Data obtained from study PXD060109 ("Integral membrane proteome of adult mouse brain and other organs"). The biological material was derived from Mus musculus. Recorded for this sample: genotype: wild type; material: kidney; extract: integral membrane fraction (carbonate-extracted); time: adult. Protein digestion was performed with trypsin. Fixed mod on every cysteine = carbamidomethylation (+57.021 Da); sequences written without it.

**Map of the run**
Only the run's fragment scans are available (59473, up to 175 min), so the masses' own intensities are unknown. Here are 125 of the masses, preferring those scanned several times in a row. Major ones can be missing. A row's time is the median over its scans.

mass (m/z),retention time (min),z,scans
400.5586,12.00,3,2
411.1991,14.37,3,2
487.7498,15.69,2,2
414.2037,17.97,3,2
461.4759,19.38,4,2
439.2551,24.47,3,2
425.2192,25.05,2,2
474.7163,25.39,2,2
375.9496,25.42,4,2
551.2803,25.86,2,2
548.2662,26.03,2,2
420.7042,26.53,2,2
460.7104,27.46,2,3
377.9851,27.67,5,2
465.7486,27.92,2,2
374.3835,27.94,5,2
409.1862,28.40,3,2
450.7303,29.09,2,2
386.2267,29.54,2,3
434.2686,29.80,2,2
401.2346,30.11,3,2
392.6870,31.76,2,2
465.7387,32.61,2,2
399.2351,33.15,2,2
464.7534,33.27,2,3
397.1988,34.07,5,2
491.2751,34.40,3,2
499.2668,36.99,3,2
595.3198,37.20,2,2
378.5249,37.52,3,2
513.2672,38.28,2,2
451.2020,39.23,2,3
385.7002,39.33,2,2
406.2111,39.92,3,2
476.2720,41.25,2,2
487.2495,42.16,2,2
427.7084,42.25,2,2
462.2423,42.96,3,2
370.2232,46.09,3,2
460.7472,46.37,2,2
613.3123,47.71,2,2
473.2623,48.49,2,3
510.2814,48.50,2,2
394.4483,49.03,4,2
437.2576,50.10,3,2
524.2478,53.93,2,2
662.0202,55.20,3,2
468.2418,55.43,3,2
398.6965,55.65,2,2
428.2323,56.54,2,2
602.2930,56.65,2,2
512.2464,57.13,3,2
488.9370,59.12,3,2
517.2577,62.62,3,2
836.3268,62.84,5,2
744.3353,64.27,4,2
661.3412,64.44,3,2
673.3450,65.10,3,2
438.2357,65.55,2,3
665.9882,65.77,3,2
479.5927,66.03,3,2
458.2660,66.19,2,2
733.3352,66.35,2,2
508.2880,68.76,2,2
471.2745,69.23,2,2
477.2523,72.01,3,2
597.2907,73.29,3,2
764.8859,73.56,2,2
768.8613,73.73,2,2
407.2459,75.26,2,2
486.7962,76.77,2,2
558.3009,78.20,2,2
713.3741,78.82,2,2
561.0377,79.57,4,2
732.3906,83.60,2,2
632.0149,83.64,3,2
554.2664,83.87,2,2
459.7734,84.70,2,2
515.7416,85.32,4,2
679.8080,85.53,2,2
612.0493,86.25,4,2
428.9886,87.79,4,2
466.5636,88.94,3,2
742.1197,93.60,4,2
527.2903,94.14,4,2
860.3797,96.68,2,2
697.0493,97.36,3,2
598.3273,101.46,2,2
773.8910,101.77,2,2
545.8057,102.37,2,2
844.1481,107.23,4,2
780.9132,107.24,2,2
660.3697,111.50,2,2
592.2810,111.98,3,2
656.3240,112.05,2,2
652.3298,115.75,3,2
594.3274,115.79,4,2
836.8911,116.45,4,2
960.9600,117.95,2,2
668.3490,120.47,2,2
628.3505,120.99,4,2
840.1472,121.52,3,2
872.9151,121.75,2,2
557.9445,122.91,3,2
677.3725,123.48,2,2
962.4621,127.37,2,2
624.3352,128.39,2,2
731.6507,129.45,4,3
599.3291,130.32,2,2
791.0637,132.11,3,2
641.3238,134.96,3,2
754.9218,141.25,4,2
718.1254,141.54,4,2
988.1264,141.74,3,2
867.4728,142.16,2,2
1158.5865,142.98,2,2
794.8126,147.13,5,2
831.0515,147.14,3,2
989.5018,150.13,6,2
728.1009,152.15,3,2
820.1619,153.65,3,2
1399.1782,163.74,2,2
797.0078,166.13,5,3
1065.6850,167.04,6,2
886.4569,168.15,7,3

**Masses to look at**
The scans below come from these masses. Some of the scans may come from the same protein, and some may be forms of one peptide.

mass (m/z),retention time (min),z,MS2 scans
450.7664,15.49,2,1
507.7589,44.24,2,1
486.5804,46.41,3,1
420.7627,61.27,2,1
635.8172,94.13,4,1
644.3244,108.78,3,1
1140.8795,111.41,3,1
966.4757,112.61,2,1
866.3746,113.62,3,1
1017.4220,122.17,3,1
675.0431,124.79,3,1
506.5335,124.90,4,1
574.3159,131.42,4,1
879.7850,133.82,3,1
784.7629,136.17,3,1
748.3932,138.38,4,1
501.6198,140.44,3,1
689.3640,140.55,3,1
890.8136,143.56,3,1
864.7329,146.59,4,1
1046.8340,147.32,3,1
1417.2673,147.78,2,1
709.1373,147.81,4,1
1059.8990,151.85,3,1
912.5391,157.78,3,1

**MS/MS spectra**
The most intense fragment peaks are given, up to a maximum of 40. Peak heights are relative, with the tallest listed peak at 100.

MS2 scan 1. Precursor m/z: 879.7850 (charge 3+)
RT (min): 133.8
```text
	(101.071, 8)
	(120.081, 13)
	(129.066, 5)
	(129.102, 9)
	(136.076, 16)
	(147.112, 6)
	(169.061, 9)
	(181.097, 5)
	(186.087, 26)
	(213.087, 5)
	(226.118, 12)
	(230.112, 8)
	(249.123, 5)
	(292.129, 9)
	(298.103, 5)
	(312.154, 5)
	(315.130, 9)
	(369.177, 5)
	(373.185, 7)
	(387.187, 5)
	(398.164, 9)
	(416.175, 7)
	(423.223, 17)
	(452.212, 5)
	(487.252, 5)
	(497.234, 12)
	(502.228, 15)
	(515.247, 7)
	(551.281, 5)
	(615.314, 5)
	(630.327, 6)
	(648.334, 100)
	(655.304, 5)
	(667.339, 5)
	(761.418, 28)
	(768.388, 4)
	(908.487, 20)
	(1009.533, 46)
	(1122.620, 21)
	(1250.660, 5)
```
What each peak is:
ion	m/z
y1 +K	147.112
y3 +FE	423.223
y4 +Q	551.281
y5 +P	648.334
y6 +L	761.418
y7 +F	908.487
y8 +T	1009.533
y9 +I	1122.620
b2 +GQ	186.087
b3 +E	315.130
b4 +T	416.175
b5 +V	515.247
y1-18	129.102
y5-18	630.327
b2-17	169.061
b3-17	298.103
b4-18	398.164
b5-18	497.234
b7-18	655.304
b8-18	768.388
a5	487.252
internal-GA	129.066
internal-PQ	226.118
internal-TQ	230.112
internal-TF	249.123
internal-PQF	373.185
internal-ETVG	387.187
internal-PQFE	502.228
Imm-Q	101.071
Imm-F	120.081
Peptide: GQETVGTLDLGGASTQITFLPQFEK (0.99)

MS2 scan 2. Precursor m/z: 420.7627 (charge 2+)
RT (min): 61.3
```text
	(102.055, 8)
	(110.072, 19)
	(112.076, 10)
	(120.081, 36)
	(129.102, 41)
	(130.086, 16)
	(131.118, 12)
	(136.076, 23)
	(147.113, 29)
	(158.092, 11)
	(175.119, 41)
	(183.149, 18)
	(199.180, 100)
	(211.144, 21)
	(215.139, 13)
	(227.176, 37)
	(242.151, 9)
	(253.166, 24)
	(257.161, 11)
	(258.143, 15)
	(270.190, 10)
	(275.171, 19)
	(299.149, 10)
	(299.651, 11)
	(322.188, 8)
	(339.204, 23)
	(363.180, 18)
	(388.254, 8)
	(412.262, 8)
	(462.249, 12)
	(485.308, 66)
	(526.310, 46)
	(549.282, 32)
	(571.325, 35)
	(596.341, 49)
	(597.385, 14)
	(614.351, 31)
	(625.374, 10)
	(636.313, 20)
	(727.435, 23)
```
What each peak is:
ion	m/z
y1 +K	147.113
y2 +Q	275.171
y3 +L	388.254
y4 +P	485.308
y5 +E	614.351
y6 +L	727.435
b2 +LL	227.176
y1-18	129.102
y1-17	130.086
y2-18	257.161
y2-17	258.143
y5-18	596.341
a2	199.180
internal-PL-28	183.149
internal-PL	211.144
internal-LQ	242.151
internal-PLQ	339.204
Imm-E	102.055
Peptide: LLEPLQK (0.99)
Further peaks fit a co-eluting peptide: GRVVNVSSVMGR, 3+, precursor 420.90. Ions: y1 175.119, y3 363.180, y4 462.249, b5 526.310, y5 549.282, b6 625.374, y6 636.313

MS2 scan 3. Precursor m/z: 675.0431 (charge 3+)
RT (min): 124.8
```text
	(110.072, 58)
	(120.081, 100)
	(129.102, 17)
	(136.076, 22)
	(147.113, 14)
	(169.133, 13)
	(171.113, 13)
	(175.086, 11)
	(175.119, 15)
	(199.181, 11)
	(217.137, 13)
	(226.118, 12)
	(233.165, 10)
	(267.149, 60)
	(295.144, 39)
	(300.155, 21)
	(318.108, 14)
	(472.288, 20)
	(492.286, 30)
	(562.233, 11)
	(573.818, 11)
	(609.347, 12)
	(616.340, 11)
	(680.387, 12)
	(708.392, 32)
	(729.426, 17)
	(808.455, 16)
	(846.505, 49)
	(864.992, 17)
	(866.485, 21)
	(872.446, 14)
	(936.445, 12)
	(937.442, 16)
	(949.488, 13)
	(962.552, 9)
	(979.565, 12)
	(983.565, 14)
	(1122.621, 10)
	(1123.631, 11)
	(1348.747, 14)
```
What each peak is:
ion	m/z
y1 +K	147.113
y5	616.340
y6 +L	729.426
y7 +H	866.485
y8 +L	979.565
y12^2	708.392
y14^2 +TV	808.455
y15^2 +L	864.992
b2 +FF	295.144
y1-18	129.102
a2	267.149
internal-DAI	300.155
Imm-H	110.072
Imm-F	120.081
Peptide: FFLTVHDAILHLQNQVK (0.99)
Further peaks fit a co-eluting peptide: IM[Oxidation]DWLPQTDLLAHPSIR, 3+, precursor 674.69. Ions: y1 175.119, y4 472.288, b4 562.233, y5 609.347, y6 680.387, y10 1122.621

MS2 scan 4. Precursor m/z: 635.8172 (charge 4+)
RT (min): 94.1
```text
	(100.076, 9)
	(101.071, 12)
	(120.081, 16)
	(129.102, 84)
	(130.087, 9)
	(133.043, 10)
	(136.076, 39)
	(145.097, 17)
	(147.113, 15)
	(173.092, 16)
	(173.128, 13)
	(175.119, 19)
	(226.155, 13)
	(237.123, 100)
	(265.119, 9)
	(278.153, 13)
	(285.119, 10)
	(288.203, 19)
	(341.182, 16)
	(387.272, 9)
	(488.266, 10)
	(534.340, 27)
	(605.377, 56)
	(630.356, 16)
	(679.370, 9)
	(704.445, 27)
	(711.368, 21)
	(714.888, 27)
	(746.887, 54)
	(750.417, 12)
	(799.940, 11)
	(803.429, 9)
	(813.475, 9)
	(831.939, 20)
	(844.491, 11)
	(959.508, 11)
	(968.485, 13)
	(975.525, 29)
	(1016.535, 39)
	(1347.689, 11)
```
What each peak is:
ion	m/z
y1 +K	147.113
y7	750.417
y9 +PQ	975.525
y9^2	488.266
y16^2	968.485
b2 +TY	265.119
y1-18	129.102
y1-17	130.087
a2	237.123
internal-PKD	341.182
Imm-Q	101.071
Imm-F	120.081
Imm-Y	136.076
Peptide: TYPKDPYQEEKWPQGFGQLTK (0.90)

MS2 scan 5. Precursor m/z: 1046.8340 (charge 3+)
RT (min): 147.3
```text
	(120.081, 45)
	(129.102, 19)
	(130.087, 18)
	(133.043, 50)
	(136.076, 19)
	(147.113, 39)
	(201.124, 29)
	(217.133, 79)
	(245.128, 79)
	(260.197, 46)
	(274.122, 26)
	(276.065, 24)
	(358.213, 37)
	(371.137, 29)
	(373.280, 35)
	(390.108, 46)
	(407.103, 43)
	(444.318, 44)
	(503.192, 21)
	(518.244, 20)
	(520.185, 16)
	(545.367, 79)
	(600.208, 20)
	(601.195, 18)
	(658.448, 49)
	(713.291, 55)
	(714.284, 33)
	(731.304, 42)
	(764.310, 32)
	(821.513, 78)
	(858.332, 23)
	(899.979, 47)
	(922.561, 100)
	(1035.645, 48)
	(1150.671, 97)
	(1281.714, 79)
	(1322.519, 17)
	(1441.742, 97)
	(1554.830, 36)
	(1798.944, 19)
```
What each peak is:
ion	m/z
y1 +K	147.113
y2 +L	260.197
y3 +L	373.280
y4 +A	444.318
y5 +T	545.367
y6 +I	658.448
y7 +Y	821.513
y8 +T	922.561
y9 +L	1035.645
y10 +D	1150.671
y11 +M	1281.714
y12 +C	1441.742
y13 +L	1554.830
y15 +PF	1798.944
y15^2	899.979
b6	731.304
y1-18	129.102
y1-17	130.087
b3-18	371.137
b5-18	600.208
b5-17	601.195
b6-18	713.291
b8-17	858.332
a2	201.124
internal-PF-28	217.133
internal-PF	245.128
internal-LC	274.122
internal-CD	276.065
internal-PFL	358.213
internal-CDN	390.108
internal-CMD	407.103
internal-CDNL	503.192
internal-PFLC	518.244
internal-PFLCMD	764.310
Imm-F	120.081
Imm-C(cam)	133.043
Imm-Y	136.076
Peptide: EVCDNLGSFSSGSPFLCMDLTYITALLK (0.99)

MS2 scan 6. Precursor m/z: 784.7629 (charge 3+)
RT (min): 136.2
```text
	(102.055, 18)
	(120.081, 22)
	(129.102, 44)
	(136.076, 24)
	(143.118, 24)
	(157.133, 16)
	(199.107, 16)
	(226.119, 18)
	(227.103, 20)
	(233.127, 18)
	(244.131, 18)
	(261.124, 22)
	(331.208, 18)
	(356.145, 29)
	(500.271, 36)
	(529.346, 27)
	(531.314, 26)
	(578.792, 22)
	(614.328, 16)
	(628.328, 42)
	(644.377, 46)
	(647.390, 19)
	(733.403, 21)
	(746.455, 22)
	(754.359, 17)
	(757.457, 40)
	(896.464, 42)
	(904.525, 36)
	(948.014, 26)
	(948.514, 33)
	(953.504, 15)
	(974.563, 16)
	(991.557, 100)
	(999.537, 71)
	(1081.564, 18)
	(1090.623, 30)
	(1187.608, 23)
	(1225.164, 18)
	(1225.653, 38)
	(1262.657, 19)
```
What each peak is:
ion	m/z
y3 +GVR	331.208
y5 +VV	529.346
y6 +D	644.377
y7 +L	757.457
y8 +F	904.525
y9 +S	991.557
y10 +V	1090.623
y18^2	953.504
b6	647.390
b7 +V	746.455
b9 +LD	974.563
b12 +CGA	1262.657
Imm-F	120.081
Peptide: VPIHSLVLDCGAVSFLDVVGVR (0.99)
Further peaks fit a co-eluting peptide: AGPHKEIYPYVIQELRPTLNELGISTPEELGLDKV, 5+, precursor 784.62. Ions: b3 226.119, y5 531.314, b7 733.403, b8 896.464, y9 999.537, y11 1187.608

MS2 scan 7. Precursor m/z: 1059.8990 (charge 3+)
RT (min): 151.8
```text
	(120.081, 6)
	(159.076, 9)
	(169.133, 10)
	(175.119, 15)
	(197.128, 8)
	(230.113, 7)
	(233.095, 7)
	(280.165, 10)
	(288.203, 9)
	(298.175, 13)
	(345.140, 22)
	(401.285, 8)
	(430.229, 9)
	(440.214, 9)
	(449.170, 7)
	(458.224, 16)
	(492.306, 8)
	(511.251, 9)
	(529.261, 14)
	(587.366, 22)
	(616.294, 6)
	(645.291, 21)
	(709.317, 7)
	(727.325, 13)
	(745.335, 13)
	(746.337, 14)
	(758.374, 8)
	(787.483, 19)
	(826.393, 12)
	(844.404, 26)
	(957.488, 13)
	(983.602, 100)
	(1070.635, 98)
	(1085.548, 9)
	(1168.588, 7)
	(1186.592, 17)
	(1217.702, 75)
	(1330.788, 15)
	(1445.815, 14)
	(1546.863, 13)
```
What each peak is: -
Peptide: unidentified

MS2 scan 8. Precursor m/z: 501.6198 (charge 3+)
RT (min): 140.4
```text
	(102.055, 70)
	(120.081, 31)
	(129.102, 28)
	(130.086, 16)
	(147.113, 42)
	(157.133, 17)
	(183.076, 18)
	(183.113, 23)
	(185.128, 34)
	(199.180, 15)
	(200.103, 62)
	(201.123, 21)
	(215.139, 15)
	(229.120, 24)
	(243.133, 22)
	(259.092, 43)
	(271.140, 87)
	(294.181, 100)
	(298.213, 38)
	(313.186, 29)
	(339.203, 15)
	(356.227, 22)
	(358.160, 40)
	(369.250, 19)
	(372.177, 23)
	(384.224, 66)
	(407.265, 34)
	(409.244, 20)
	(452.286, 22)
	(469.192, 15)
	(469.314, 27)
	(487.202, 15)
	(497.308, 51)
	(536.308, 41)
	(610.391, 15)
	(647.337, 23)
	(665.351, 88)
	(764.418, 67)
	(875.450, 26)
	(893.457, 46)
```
What each peak is:
ion	m/z
y1 +K	147.113
y2 +F	294.181
y3 +I	407.265
y4 +E	536.308
y5 +E	665.351
y6 +V	764.418
y7 +E	893.457
b2 +AQ	200.103
b3 +A	271.140
b4 +L	384.224
b5 +L	497.308
b6 +L	610.391
y1-18	129.102
y1-17	130.086
y5-18	647.337
y7-18	875.450
b2-17	183.076
a4	356.227
a5	469.314
internal-AL-28	157.133
internal-AL	185.128
internal-EV-28	201.123
internal-LE-28	215.139
internal-EV	229.120
internal-LE	243.133
internal-EE	259.092
internal-ALL	298.213
internal-QAL	313.186
internal-EVE	358.160
internal-EEI	372.177
internal-EVEE	487.202
Imm-E	102.055
Imm-F	120.081
Peptide: AQALLLEVEEIFK (0.99)

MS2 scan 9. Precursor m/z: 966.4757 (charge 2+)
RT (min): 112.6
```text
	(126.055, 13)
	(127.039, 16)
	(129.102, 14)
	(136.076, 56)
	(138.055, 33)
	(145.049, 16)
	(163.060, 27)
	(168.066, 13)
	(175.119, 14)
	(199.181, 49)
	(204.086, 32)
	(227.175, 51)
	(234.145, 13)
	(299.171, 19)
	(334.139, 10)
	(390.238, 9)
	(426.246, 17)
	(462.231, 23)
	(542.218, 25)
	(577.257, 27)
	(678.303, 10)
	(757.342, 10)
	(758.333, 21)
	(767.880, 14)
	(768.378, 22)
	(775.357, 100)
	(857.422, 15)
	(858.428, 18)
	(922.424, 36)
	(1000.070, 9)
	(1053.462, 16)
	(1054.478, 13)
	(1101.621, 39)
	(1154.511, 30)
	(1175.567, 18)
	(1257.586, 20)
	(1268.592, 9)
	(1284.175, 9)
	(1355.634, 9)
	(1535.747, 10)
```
What each peak is:
ion	m/z
y2 +SK	234.145
y4 +NN	462.231
y5 +N[Deamidated]	577.257
y6 +T	678.303
y7 +P	775.357
y8 +F	922.424
y9 +M	1053.462
y10 +T	1154.511
b2 +LI	227.175
b3 +Y	390.238
y1-18	129.102
y7-18	757.342
y7-17	758.333
a2	199.181
internal-PTN[Deamidated]NN	542.218
Imm-Y	136.076
Peptide: LIYSTSLTMFPTN[Deamidated]NNSK (0.90); or LIYSTSLTMFPTNNN[Deamidated]SK (0.05)

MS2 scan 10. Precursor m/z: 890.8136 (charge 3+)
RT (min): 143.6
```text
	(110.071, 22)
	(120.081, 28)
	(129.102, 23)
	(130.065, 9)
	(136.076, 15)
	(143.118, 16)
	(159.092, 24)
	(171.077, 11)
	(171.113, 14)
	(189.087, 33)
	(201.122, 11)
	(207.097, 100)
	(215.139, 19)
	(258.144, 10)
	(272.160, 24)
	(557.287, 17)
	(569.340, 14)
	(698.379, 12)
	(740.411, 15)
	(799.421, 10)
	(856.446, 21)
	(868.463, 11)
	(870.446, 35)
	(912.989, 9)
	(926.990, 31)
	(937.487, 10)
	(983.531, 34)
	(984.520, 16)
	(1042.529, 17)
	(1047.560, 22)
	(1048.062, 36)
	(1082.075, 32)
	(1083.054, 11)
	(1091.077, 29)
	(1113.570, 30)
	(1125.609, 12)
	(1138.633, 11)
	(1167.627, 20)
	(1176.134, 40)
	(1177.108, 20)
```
What each peak is:
ion	m/z
y2 +TS	207.097
b5	569.340
b6 +E	698.379
b8 +TG	856.446
b9 +W	1042.529
b10 +A	1113.570
b10^2	557.287
b16^2	870.446
b17^2 +L	926.990
b18^2 +L	983.531
b19^2 +Q	1047.560
b20^2 +S	1091.077
b22^2 +LG	1176.134
y2-18	189.087
b20-18^2	1082.075
internal-LG-28	143.118
internal-LG	171.113
internal-SL	201.122
internal-IT	215.139
internal-SLG	258.144
internal-GIT	272.160
Imm-H	110.071
Imm-F	120.081
Imm-W	159.092
b19^2 isotope	1048.062
Peptide: KVNNIETGWALGATFHLLQSLGITS (0.99)

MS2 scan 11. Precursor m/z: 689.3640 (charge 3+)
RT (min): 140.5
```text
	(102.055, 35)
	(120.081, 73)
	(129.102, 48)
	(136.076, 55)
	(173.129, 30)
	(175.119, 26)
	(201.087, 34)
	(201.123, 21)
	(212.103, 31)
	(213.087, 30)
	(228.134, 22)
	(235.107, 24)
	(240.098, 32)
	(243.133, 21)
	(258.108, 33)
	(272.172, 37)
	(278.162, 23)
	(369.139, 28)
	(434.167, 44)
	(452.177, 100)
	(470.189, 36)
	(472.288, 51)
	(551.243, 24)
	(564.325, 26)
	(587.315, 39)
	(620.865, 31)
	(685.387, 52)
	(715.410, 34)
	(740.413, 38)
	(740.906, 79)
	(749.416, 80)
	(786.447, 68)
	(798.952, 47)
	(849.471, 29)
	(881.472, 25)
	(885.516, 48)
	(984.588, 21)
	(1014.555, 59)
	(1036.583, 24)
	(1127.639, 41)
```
What each peak is:
ion	m/z
y1 +R	175.119
y2 +P	272.172
y4 +SI	472.288
y5 +D	587.315
y6 +K	715.410
y7 +A	786.447
y8 +V	885.516
y9 +E	1014.555
y10 +L	1127.639
y10^2	564.325
y11^2 +L	620.865
y12^2 +E	685.387
y13^2 +Q	749.416
y14^2 +V	798.952
y15^2 +T	849.471
b3 +[Gln->pyro-Glu]-QGA	240.098
b4 +E	369.139
b5 +T	470.189
y4-17^2	228.134
y13-18^2	740.413
y13-17^2	740.906
b5-18	452.177
b6-18	551.243
a3	212.103
internal-TV-28	173.129
internal-AE	201.087
internal-TV	201.123
internal-EL	243.133
internal-QE	258.108
Imm-E	102.055
Peptide: [Gln->pyro-Glu]-QGAETVQELLEVAKDSIPR (0.99)

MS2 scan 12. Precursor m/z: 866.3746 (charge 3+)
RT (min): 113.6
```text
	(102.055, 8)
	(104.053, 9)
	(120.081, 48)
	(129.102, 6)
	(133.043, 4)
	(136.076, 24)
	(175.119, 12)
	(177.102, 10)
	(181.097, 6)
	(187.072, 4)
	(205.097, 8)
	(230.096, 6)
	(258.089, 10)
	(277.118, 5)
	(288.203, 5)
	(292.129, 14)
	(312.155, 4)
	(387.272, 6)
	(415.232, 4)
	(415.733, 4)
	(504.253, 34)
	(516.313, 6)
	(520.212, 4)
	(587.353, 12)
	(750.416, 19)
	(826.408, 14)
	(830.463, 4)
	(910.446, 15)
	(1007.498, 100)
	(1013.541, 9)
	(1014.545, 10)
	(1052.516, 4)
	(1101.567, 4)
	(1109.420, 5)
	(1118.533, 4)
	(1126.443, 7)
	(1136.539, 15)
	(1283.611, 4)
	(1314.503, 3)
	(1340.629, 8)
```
What each peak is:
ion	m/z
y1 +R	175.119
y2 +L	288.203
y3 +V	387.272
y4 +E	516.313
y5 +A	587.353
y6 +Y	750.416
y7 +C	910.446
y8 +P	1007.498
y8^2	504.253
y9 +E	1136.539
y10 +F	1283.611
y11 +G	1340.629
b2 +YQ	292.129
b10	1126.443
b12 +MG	1314.503
y9-18	1118.533
b10-17	1109.420
internal-GF-28	177.102
internal-EG	187.072
internal-GF	205.097
internal-PC-28	230.096
internal-PC	258.089
internal-FE	277.118
Imm-E	102.055
Imm-M	104.053
Imm-F	120.081
Imm-C(cam)	133.043
Imm-Y	136.076
Peptide: YQYGGNQEGEMGFEPCYAEVLR (0.99)

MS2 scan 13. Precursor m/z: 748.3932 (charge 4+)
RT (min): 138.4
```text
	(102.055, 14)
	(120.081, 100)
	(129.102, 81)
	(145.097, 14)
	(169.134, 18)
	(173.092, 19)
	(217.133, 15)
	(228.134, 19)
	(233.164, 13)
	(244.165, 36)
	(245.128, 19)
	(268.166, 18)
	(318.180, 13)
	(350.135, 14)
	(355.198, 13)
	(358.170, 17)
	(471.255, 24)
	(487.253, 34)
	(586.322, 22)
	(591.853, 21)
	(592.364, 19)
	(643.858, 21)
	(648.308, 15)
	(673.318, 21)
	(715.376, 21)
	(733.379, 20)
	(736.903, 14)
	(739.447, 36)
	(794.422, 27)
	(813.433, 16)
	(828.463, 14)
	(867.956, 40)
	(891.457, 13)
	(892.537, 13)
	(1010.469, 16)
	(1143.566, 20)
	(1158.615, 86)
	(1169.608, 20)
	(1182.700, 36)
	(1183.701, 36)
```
What each peak is:
ion	m/z
y2 +PK	244.165
y4 +DQ	487.253
y5 +V	586.322
y6 +F	733.379
y8 +SA	891.457
y11 +PGL	1158.615
y12^2 +K	643.858
y14^2 +SV	736.903
y15^2 +D	794.422
y16^2 +F	867.956
b2 +TA	173.092
b4 +GQ	358.170
b5 +L	471.255
b7 +PF	715.376
b8 +L	828.463
b11 +EGE	1143.566
y1-18	129.102
y3-17	355.198
a2	145.097
internal-PF-28	217.133
internal-PF	245.128
internal-PGL	268.166
internal-AFV	318.180
internal-FDS	350.135
internal-PFLEGE	673.318
Imm-E	102.055
Imm-F	120.081
Peptide: TAGQLPFLEGEIFDSVKPGLSAFVDQPK (0.99)

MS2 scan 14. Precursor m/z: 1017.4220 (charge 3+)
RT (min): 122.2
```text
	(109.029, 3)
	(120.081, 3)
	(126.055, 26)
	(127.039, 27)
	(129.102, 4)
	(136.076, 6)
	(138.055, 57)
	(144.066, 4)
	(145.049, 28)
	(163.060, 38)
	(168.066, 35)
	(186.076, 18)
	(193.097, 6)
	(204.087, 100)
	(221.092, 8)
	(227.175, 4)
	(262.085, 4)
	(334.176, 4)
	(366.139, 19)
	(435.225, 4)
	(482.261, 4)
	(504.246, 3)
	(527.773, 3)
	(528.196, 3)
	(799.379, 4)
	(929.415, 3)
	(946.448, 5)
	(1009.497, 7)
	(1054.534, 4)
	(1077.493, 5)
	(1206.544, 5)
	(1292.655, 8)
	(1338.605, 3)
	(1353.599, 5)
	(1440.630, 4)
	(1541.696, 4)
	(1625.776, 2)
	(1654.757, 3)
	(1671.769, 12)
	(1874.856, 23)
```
What each peak is:
ion	m/z
y4	482.261
y11	1338.605
b2 +GY	221.092
b3 +L	334.176
b4 +T	435.225
b8	929.415
y1-18	129.102
b5-18	504.246
a2	193.097
ox HexNAc fragment	138.055
ox HexNAc fragment	144.066
ox HexNAc-2H2O	168.066
ox HexNAc-H2O	186.076
ox HexNAc	204.087
ox HexHexNAc	366.139
ox Hex2HexNAc	528.196
Y0	1671.769
Y1	1874.856
Imm-F	120.081
Imm-Y	136.076
Peptide: GYLTSFEMFN[Glycan:HexNAc2Hex6]STFK (0.90)

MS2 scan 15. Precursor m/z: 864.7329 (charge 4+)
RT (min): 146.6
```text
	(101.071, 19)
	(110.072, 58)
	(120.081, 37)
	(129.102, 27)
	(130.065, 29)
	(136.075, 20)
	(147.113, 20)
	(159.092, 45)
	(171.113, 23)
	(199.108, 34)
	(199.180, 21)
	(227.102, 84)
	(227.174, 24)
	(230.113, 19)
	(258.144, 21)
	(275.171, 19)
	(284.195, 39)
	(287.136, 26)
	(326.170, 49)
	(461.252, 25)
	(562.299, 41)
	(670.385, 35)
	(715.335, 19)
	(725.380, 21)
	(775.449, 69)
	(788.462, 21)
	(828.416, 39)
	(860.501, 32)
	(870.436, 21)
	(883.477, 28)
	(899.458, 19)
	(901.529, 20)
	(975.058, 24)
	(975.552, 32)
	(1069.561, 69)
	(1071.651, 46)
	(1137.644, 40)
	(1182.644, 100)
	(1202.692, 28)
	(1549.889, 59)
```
What each peak is:
ion	m/z
y1 +K	147.113
y2 +Q	275.171
y3 +W	461.252
y4 +T	562.299
y6 +LL	788.462
y9 +GLI	1071.651
y10 +M	1202.692
y11^2 +H	670.385
y13 +PL	1549.889
y13^2	775.449
y15^2 +GI	860.501
y17^2 +TQ	975.058
y20^2 +PEV	1137.644
b2 +LG	171.113
b3 +L	284.195
b8	883.477
b9 +W	1069.561
b10 +L	1182.644
y1-18	129.102
y2-17	258.144
internal-PE-28	199.108
internal-LI-28	199.180
internal-PE	227.102
internal-LI	227.174
internal-TQ	230.113
internal-TQG	287.136
internal-PEV	326.170
internal-PFHFW	715.335
internal-PFHFWL	828.416
Imm-Q	101.071
Imm-H	110.072
Imm-F	120.081
Imm-W	159.092
y17^2 isotope	975.552
Peptide: LGLAPFHFWLPEVTQGIPLHMGLILLTWQK (0.99)

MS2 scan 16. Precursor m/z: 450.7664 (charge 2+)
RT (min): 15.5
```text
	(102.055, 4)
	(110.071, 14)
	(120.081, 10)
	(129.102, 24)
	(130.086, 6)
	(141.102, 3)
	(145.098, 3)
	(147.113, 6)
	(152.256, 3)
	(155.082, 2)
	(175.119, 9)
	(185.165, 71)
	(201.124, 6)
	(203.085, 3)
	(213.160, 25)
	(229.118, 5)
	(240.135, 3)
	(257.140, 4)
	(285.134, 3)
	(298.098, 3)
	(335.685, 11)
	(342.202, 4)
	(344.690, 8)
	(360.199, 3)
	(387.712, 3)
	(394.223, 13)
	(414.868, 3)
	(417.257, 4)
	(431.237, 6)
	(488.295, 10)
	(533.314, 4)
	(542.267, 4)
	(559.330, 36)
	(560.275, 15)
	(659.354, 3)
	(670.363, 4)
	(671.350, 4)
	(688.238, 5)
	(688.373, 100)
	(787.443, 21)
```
What each peak is:
ion	m/z
y1 +K	147.113
y3 +NR	417.257
y4 +A	488.295
y5 +A	559.330
y6 +E	688.373
y6^2	344.690
y7 +V	787.443
y7^2	394.223
b2 +IV	213.160
b3 +E	342.202
y1-18	129.102
y1-17	130.086
y6-18	670.363
y6-17	671.350
y6-18^2	335.685
a2	185.165
internal-VE-28	201.124
internal-VE	229.118
Imm-E	102.055
Peptide: IVEAANRK (0.99)

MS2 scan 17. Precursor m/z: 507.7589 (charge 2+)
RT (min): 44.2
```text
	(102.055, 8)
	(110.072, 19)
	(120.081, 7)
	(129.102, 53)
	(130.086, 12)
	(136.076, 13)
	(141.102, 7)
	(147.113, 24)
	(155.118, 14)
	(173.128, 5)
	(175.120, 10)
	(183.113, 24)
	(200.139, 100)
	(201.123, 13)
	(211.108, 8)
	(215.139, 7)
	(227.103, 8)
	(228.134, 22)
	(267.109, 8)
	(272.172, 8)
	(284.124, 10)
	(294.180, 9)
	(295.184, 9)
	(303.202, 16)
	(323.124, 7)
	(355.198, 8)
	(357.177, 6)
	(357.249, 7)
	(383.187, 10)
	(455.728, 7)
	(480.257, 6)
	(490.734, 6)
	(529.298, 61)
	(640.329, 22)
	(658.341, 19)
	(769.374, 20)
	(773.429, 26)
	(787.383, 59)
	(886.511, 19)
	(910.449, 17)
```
What each peak is:
ion	m/z
y1 +K	147.113
y3 +GV	303.202
y5 +PE	529.298
y6 +E	658.341
y7 +E	787.383
b2 +NL	228.134
b3 +E	357.177
y1-18	129.102
y1-17	130.086
y6-18	640.329
y7-18	769.374
b2-17	211.108
a2	200.139
internal-EP	227.103
internal-PEG	284.124
Imm-E	102.055
Peptide: NLEEPEGVK (0.99)

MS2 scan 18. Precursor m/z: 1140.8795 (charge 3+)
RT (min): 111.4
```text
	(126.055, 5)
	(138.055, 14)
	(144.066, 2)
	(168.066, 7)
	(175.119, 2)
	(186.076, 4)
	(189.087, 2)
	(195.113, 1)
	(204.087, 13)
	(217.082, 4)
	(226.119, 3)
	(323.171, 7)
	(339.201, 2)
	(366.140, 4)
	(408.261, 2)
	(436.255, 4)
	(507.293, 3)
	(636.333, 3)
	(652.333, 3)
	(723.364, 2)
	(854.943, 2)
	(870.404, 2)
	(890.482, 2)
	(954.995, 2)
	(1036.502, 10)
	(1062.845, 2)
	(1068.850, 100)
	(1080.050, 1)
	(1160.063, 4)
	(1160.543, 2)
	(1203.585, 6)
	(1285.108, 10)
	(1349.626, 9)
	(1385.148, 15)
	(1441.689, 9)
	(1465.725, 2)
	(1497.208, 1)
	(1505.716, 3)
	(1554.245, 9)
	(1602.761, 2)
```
What each peak is:
ion	m/z
y1 +R	175.119
y7	890.482
y12	1465.725
y14^2 +SR	854.943
y16^2 +TV	954.995
y18^2 +SY	1080.050
y19^2 +C	1160.063
y20^2 +S	1203.585
y21^2 +Y	1285.108
y22^2 +E	1349.626
y23^2 +A	1385.148
y24^2 +L	1441.689
y25^2 +Q	1505.716
y26^2 +P	1554.245
y26^3	1036.502
y27^2 +P	1602.761
y27^3	1068.850
b2 +SE	217.082
b6	652.333
b7 +A	723.364
y25-17^2	1497.208
a2	189.087
internal-PPQ	323.171
internal-PQL	339.201
internal-PPQL	436.255
internal-PPQLA	507.293
internal-PPQLAE	636.333
Peptide: SEPPQLAEYSCSYTVSRPVYSELAFQQQR (0.99)

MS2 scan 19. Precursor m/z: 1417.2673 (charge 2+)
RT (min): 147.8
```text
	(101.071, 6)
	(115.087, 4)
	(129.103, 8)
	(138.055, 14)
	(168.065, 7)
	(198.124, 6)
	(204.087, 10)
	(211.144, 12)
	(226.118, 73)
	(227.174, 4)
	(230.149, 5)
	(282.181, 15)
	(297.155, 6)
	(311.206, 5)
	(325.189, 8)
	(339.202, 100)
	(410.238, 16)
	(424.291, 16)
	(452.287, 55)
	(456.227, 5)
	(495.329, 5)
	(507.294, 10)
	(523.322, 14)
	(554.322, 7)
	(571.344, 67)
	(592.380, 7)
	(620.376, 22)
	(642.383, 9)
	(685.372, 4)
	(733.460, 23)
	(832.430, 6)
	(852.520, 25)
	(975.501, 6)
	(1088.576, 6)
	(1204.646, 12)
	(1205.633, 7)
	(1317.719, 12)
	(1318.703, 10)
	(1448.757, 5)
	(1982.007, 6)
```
What each peak is:
ion	m/z
y5	571.344
y6 +A	642.383
y8 +PL	852.520
b2 +TK	230.149
b5 +PNL	554.322
b6 +M	685.372
b7 +F	832.430
b11	1204.646
b12 +I	1317.719
b13 +M	1448.757
b18	1982.007
internal-PLA	282.181
internal-APQ	297.155
internal-PNL	325.189
internal-PQL	339.202
internal-LAPQ	410.238
internal-PQLI	452.287
internal-PNLM	456.227
internal-PLAPQ	507.294
internal-PLAPQL	620.376
Imm-Q	101.071
Peptide: TKPNLMFSTLAIMSTMTLPLAPQLIT (0.90)

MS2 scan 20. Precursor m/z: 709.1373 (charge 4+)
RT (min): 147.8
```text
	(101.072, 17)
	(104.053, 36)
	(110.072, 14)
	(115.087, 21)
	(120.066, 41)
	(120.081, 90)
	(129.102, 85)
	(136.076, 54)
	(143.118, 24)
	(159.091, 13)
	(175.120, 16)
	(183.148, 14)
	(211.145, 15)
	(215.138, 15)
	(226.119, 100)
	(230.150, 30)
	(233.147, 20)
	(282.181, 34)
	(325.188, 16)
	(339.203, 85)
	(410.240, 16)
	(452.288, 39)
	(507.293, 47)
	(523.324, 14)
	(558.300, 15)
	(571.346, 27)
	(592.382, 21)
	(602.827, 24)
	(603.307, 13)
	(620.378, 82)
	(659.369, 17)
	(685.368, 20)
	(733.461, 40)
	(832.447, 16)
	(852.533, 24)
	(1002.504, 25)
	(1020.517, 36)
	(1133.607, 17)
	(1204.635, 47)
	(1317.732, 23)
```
The same neutral mass as scan 19, at another charge and at about the same time. The peaks in common include that scan's b2, b6, b7, b11, b12, y5 and y8.
What each peak is:
ion	m/z
y1 +T	120.066
y2 +I	233.147
y5 +PQL	571.346
y8 +PLA	852.533
b2 +TK	230.150
b6	685.368
b7 +F	832.447
b9 +ST	1020.517
b10 +L	1133.607
b11 +A	1204.635
b11^2	602.827
b12 +I	1317.732
b12^2	659.369
y2-18	215.138
b9-18	1002.504
b10-18^2	558.300
internal-LP-28	183.148
internal-LP	211.145
internal-PQ	226.119
internal-PLA	282.181
internal-PNL	325.188
internal-PQL	339.203
internal-LAPQ	410.240
internal-PQLI	452.288
internal-PLAPQ	507.293
internal-PLAPQL	620.378
Imm-Q	101.072
Imm-M	104.053
Imm-F	120.081
Peptide: TKPNLMFSTLAIMSTMTLPLAPQLIT (0.90)

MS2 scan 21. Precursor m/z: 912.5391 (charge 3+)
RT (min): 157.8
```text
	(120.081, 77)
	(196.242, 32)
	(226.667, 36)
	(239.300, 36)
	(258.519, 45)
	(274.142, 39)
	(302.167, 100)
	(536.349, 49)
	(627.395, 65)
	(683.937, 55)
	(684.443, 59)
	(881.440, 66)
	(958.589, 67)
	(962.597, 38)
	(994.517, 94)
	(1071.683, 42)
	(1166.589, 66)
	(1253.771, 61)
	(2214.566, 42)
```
What each peak is:
ion	m/z
y8	881.440
y9 +I	994.517
y11 +TA	1166.589
b9	958.589
b10 +I	1071.683
b12-18	1253.771
Peptide: IPVPIPIEVIVTIIATAISYGANLEK picked at isotope +1 (0.60)

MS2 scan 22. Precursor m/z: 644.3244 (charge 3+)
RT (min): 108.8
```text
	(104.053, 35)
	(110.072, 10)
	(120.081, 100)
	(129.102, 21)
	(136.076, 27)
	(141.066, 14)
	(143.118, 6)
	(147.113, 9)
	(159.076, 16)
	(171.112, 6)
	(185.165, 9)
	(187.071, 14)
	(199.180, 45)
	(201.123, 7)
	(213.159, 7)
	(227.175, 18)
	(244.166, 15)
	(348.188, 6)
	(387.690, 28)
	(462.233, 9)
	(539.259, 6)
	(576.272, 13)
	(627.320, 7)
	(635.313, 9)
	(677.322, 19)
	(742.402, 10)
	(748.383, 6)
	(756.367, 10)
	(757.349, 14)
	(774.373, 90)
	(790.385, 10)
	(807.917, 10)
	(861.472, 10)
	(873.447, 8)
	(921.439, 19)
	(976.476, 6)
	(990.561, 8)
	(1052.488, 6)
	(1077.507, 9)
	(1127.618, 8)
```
Relative to scan 9, the neutral mass is about 0.99 Da lighter. Recurring here: that scan's b2 and y4. Moved by the same mass: that scan's y5 to 576.272, y6 to 677.322, y7 to 774.373, y8 to 921.439, y9 to 1052.488.
What each peak is:
ion	m/z
y1 +K	147.113
y3 +NS	348.188
y4 +N	462.233
y5 +N	576.272
y6 +T	677.322
y7 +P	774.373
y7^2	387.690
y8 +F	921.439
y9 +M	1052.488
b2 +LI	227.175
y1-18	129.102
y7-18	756.367
y7-17	757.349
b8-18	861.472
a2	199.180
internal-SL	201.123
Imm-M	104.053
Imm-F	120.081
Imm-Y	136.076
Peptide: LIYSTSLTMFPTNNNSK (0.99)

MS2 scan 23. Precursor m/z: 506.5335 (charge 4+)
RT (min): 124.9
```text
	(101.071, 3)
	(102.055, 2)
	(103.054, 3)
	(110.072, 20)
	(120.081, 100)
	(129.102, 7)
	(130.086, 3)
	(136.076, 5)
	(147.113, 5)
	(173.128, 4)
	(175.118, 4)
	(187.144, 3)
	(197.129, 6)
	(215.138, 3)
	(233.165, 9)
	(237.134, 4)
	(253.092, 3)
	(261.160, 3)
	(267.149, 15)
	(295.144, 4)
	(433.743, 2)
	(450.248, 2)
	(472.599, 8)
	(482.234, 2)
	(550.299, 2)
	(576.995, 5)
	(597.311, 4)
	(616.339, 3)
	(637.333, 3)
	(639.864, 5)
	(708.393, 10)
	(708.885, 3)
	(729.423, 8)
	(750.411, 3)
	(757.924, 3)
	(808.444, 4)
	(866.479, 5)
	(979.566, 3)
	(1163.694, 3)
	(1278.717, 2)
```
The same neutral mass as scan 3, at another charge and at about the same time. Recurring here: scan 3's b2, y1, y5, y6, y7, y8, y12^2 and y14^2.
What each peak is:
ion	m/z
y1 +K	147.113
y5	616.339
y6 +L	729.423
y7 +H	866.479
y7^2	433.743
y8 +L	979.566
y10 +AI	1163.694
y11 +D	1278.717
y11^2	639.864
y12^2 +H	708.393
y12^3	472.599
y13^2 +V	757.924
y14^2 +T	808.444
y15^3 +L	576.995
b2 +FF	295.144
y1-18	129.102
y1-17	130.086
a2	267.149
internal-LT-28	187.144
internal-LT-18	197.129
internal-LT	215.138
internal-FL-28	233.165
internal-VH	237.134
internal-HD	253.092
internal-FL	261.160
Imm-Q	101.071
Imm-H	110.072
Imm-F	120.081
Peptide: FFLTVHDAILHLQNQVK (0.99)

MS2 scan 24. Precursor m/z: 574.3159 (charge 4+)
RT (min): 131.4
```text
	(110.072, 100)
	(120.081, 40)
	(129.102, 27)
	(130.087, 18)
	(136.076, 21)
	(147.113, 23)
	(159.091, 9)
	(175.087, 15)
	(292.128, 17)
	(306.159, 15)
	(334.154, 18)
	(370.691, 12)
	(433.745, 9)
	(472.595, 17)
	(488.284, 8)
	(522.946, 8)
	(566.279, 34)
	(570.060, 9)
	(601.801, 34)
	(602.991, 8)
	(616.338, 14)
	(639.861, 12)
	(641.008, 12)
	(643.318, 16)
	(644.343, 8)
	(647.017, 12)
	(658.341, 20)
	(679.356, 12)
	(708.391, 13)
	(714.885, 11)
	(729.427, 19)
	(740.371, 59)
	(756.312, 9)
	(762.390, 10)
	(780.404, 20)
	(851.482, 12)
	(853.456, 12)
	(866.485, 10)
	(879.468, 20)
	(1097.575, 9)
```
Relative to scan 3, the neutral mass is about 271.13 Da heavier. Shared peaks include that scan's y1, y5, y6, y7 and y12^2. Moved by the same mass: that scan's b2 to 566.279 (b4 here).
What each peak is:
ion	m/z
y1 +K	147.113
y4 +NQV	488.284
y5 +Q	616.338
y6 +L	729.427
y7 +H	866.485
y7^2	433.745
y11^2	639.861
y12^2 +H	708.391
y12^3	472.595
b4	566.279
b5 +L	679.356
b6 +T	780.404
b7 +V	879.468
b10^2 +HDA	601.801
b11^2 +I	658.341
b12^2 +L	714.885
b15^3 +HLQ	602.991
b16^3 +N	641.008
y1-18	129.102
y1-17	130.087
b6-18	762.390
a7	851.482
precursor-17^4	570.060
Imm-H	110.072
Imm-F	120.081
Peptide: DRFFLTVHDAILHLQNQVK (0.99)
Further peaks fit a co-eluting peptide: FWYQMILPPHFDK, 3+, precursor 574.62. Ions: b2 334.154, y5 643.318, y6 740.371, b5 756.312, y7 853.456, y9 1097.575

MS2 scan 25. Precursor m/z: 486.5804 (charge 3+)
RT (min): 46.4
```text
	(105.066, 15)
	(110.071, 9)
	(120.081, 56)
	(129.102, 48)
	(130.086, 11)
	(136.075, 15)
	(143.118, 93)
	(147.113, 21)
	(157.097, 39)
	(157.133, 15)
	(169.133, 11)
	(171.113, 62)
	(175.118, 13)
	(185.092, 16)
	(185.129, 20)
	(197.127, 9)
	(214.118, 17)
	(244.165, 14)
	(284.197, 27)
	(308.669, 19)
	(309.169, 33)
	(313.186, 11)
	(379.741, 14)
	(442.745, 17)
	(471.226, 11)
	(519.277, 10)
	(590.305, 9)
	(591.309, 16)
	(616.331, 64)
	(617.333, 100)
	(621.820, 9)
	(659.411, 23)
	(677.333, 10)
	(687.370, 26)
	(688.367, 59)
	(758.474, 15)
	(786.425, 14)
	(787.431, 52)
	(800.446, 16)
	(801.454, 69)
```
What each peak is:
ion	m/z
y1 +K	147.113
y10^2	621.820
y1-18	129.102
y1-17	130.086
y7-17	800.446
y11-17^2	677.333
Imm-F	120.081
Imm-Y	136.075
Peptide: SQDFYEKDKLGK (0.60)
Further peaks fit a co-eluting peptide: GGVVGIKVDK, 2+, precursor 486.30. Ions: b3 214.118, b4 313.186, y6 659.411, y7 758.474

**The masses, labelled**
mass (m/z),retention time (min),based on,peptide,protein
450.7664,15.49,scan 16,IVEAANRK,Ndufaf2
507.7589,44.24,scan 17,NLEEPEGVK,Slc26a4
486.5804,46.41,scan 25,SQDFYEKDKLGK (uncertain),"Ndufaf2, if the peptide is right"
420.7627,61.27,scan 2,LLEPLQK,Slc26a4
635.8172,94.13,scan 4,TYPKDPYQEEKWPQGFGQLTK,Acp2
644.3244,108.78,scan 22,LIYSTSLTMFPTNNNSK,mt-Nd2
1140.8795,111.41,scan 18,SEPPQLAEYSCSYTVSRPVYSELAFQQQR,Slc26a4
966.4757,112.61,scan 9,LIYSTSLTMFPTN[Deamidated]NNSK (site uncertain),mt-Nd2
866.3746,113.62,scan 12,YQYGGNQEGEMGFEPCYAEVLR,Entpd5
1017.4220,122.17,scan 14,GYLTSFEMFN[Glycan:HexNAc2Hex6]STFK,Entpd5
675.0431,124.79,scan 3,FFLTVHDAILHLQNQVK,Slc26a4
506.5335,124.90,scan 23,FFLTVHDAILHLQNQVK,Slc26a4
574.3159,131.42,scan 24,DRFFLTVHDAILHLQNQVK,Slc26a4
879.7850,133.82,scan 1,GQETVGTLDLGGASTQITFLPQFEK,Entpd5
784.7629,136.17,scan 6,VPIHSLVLDCGAVSFLDVVGVR,Slc26a4
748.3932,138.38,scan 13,TAGQLPFLEGEIFDSVKPGLSAFVDQPK,Entpd5
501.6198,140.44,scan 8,AQALLLEVEEIFK,Entpd5
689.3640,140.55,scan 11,[Gln->pyro-Glu]-QGAETVQELLEVAKDSIPR,Entpd5
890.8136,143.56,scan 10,KVNNIETGWALGATFHLLQSLGITS,Entpd5
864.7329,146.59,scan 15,LGLAPFHFWLPEVTQGIPLHMGLILLTWQK,mt-Nd2
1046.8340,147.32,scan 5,EVCDNLGSFSSGSPFLCMDLTYITALLK,Entpd5
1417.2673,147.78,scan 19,TKPNLMFSTLAIMSTMTLPLAPQLIT,mt-Nd2
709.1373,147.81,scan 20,TKPNLMFSTLAIMSTMTLPLAPQLIT,mt-Nd2
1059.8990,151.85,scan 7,unassigned,-
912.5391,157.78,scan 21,IPVPIPIEVIVTIIATAISYGANLEK picked at isotope +1 (uncertain),"Slc26a4, if the peptide is right"

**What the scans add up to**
- Scans 1, 5, 8, 10, 11, 12, 13 and 14: 8 peptides of Ectonucleoside triphosphate diphosphohydrolase 5 (Entpd5, Q9WUZ9). These scans cover residues 70-116, 140-152, 190-214, 222-235, 287-308, 360-387 and 403-427 of its 427 residues.
- Scans 2, 3, 6, 17, 18, 23 and 24: 6 peptides of Pendrin (Slc26a4, Q9R155). These scans cover residues 8-36, 441-447, 538-546, 653-674 and 716-734 of its 780 residues. Scan 21 may belong here too.
- Scans 9, 15, 19, 20 and 22: 3 peptides of NADH-ubiquinone oxidoreductase chain 2 (mt-Nd2, P03893). These scans cover residues 106-135, 296-312 and 320-345 of its 345 residues.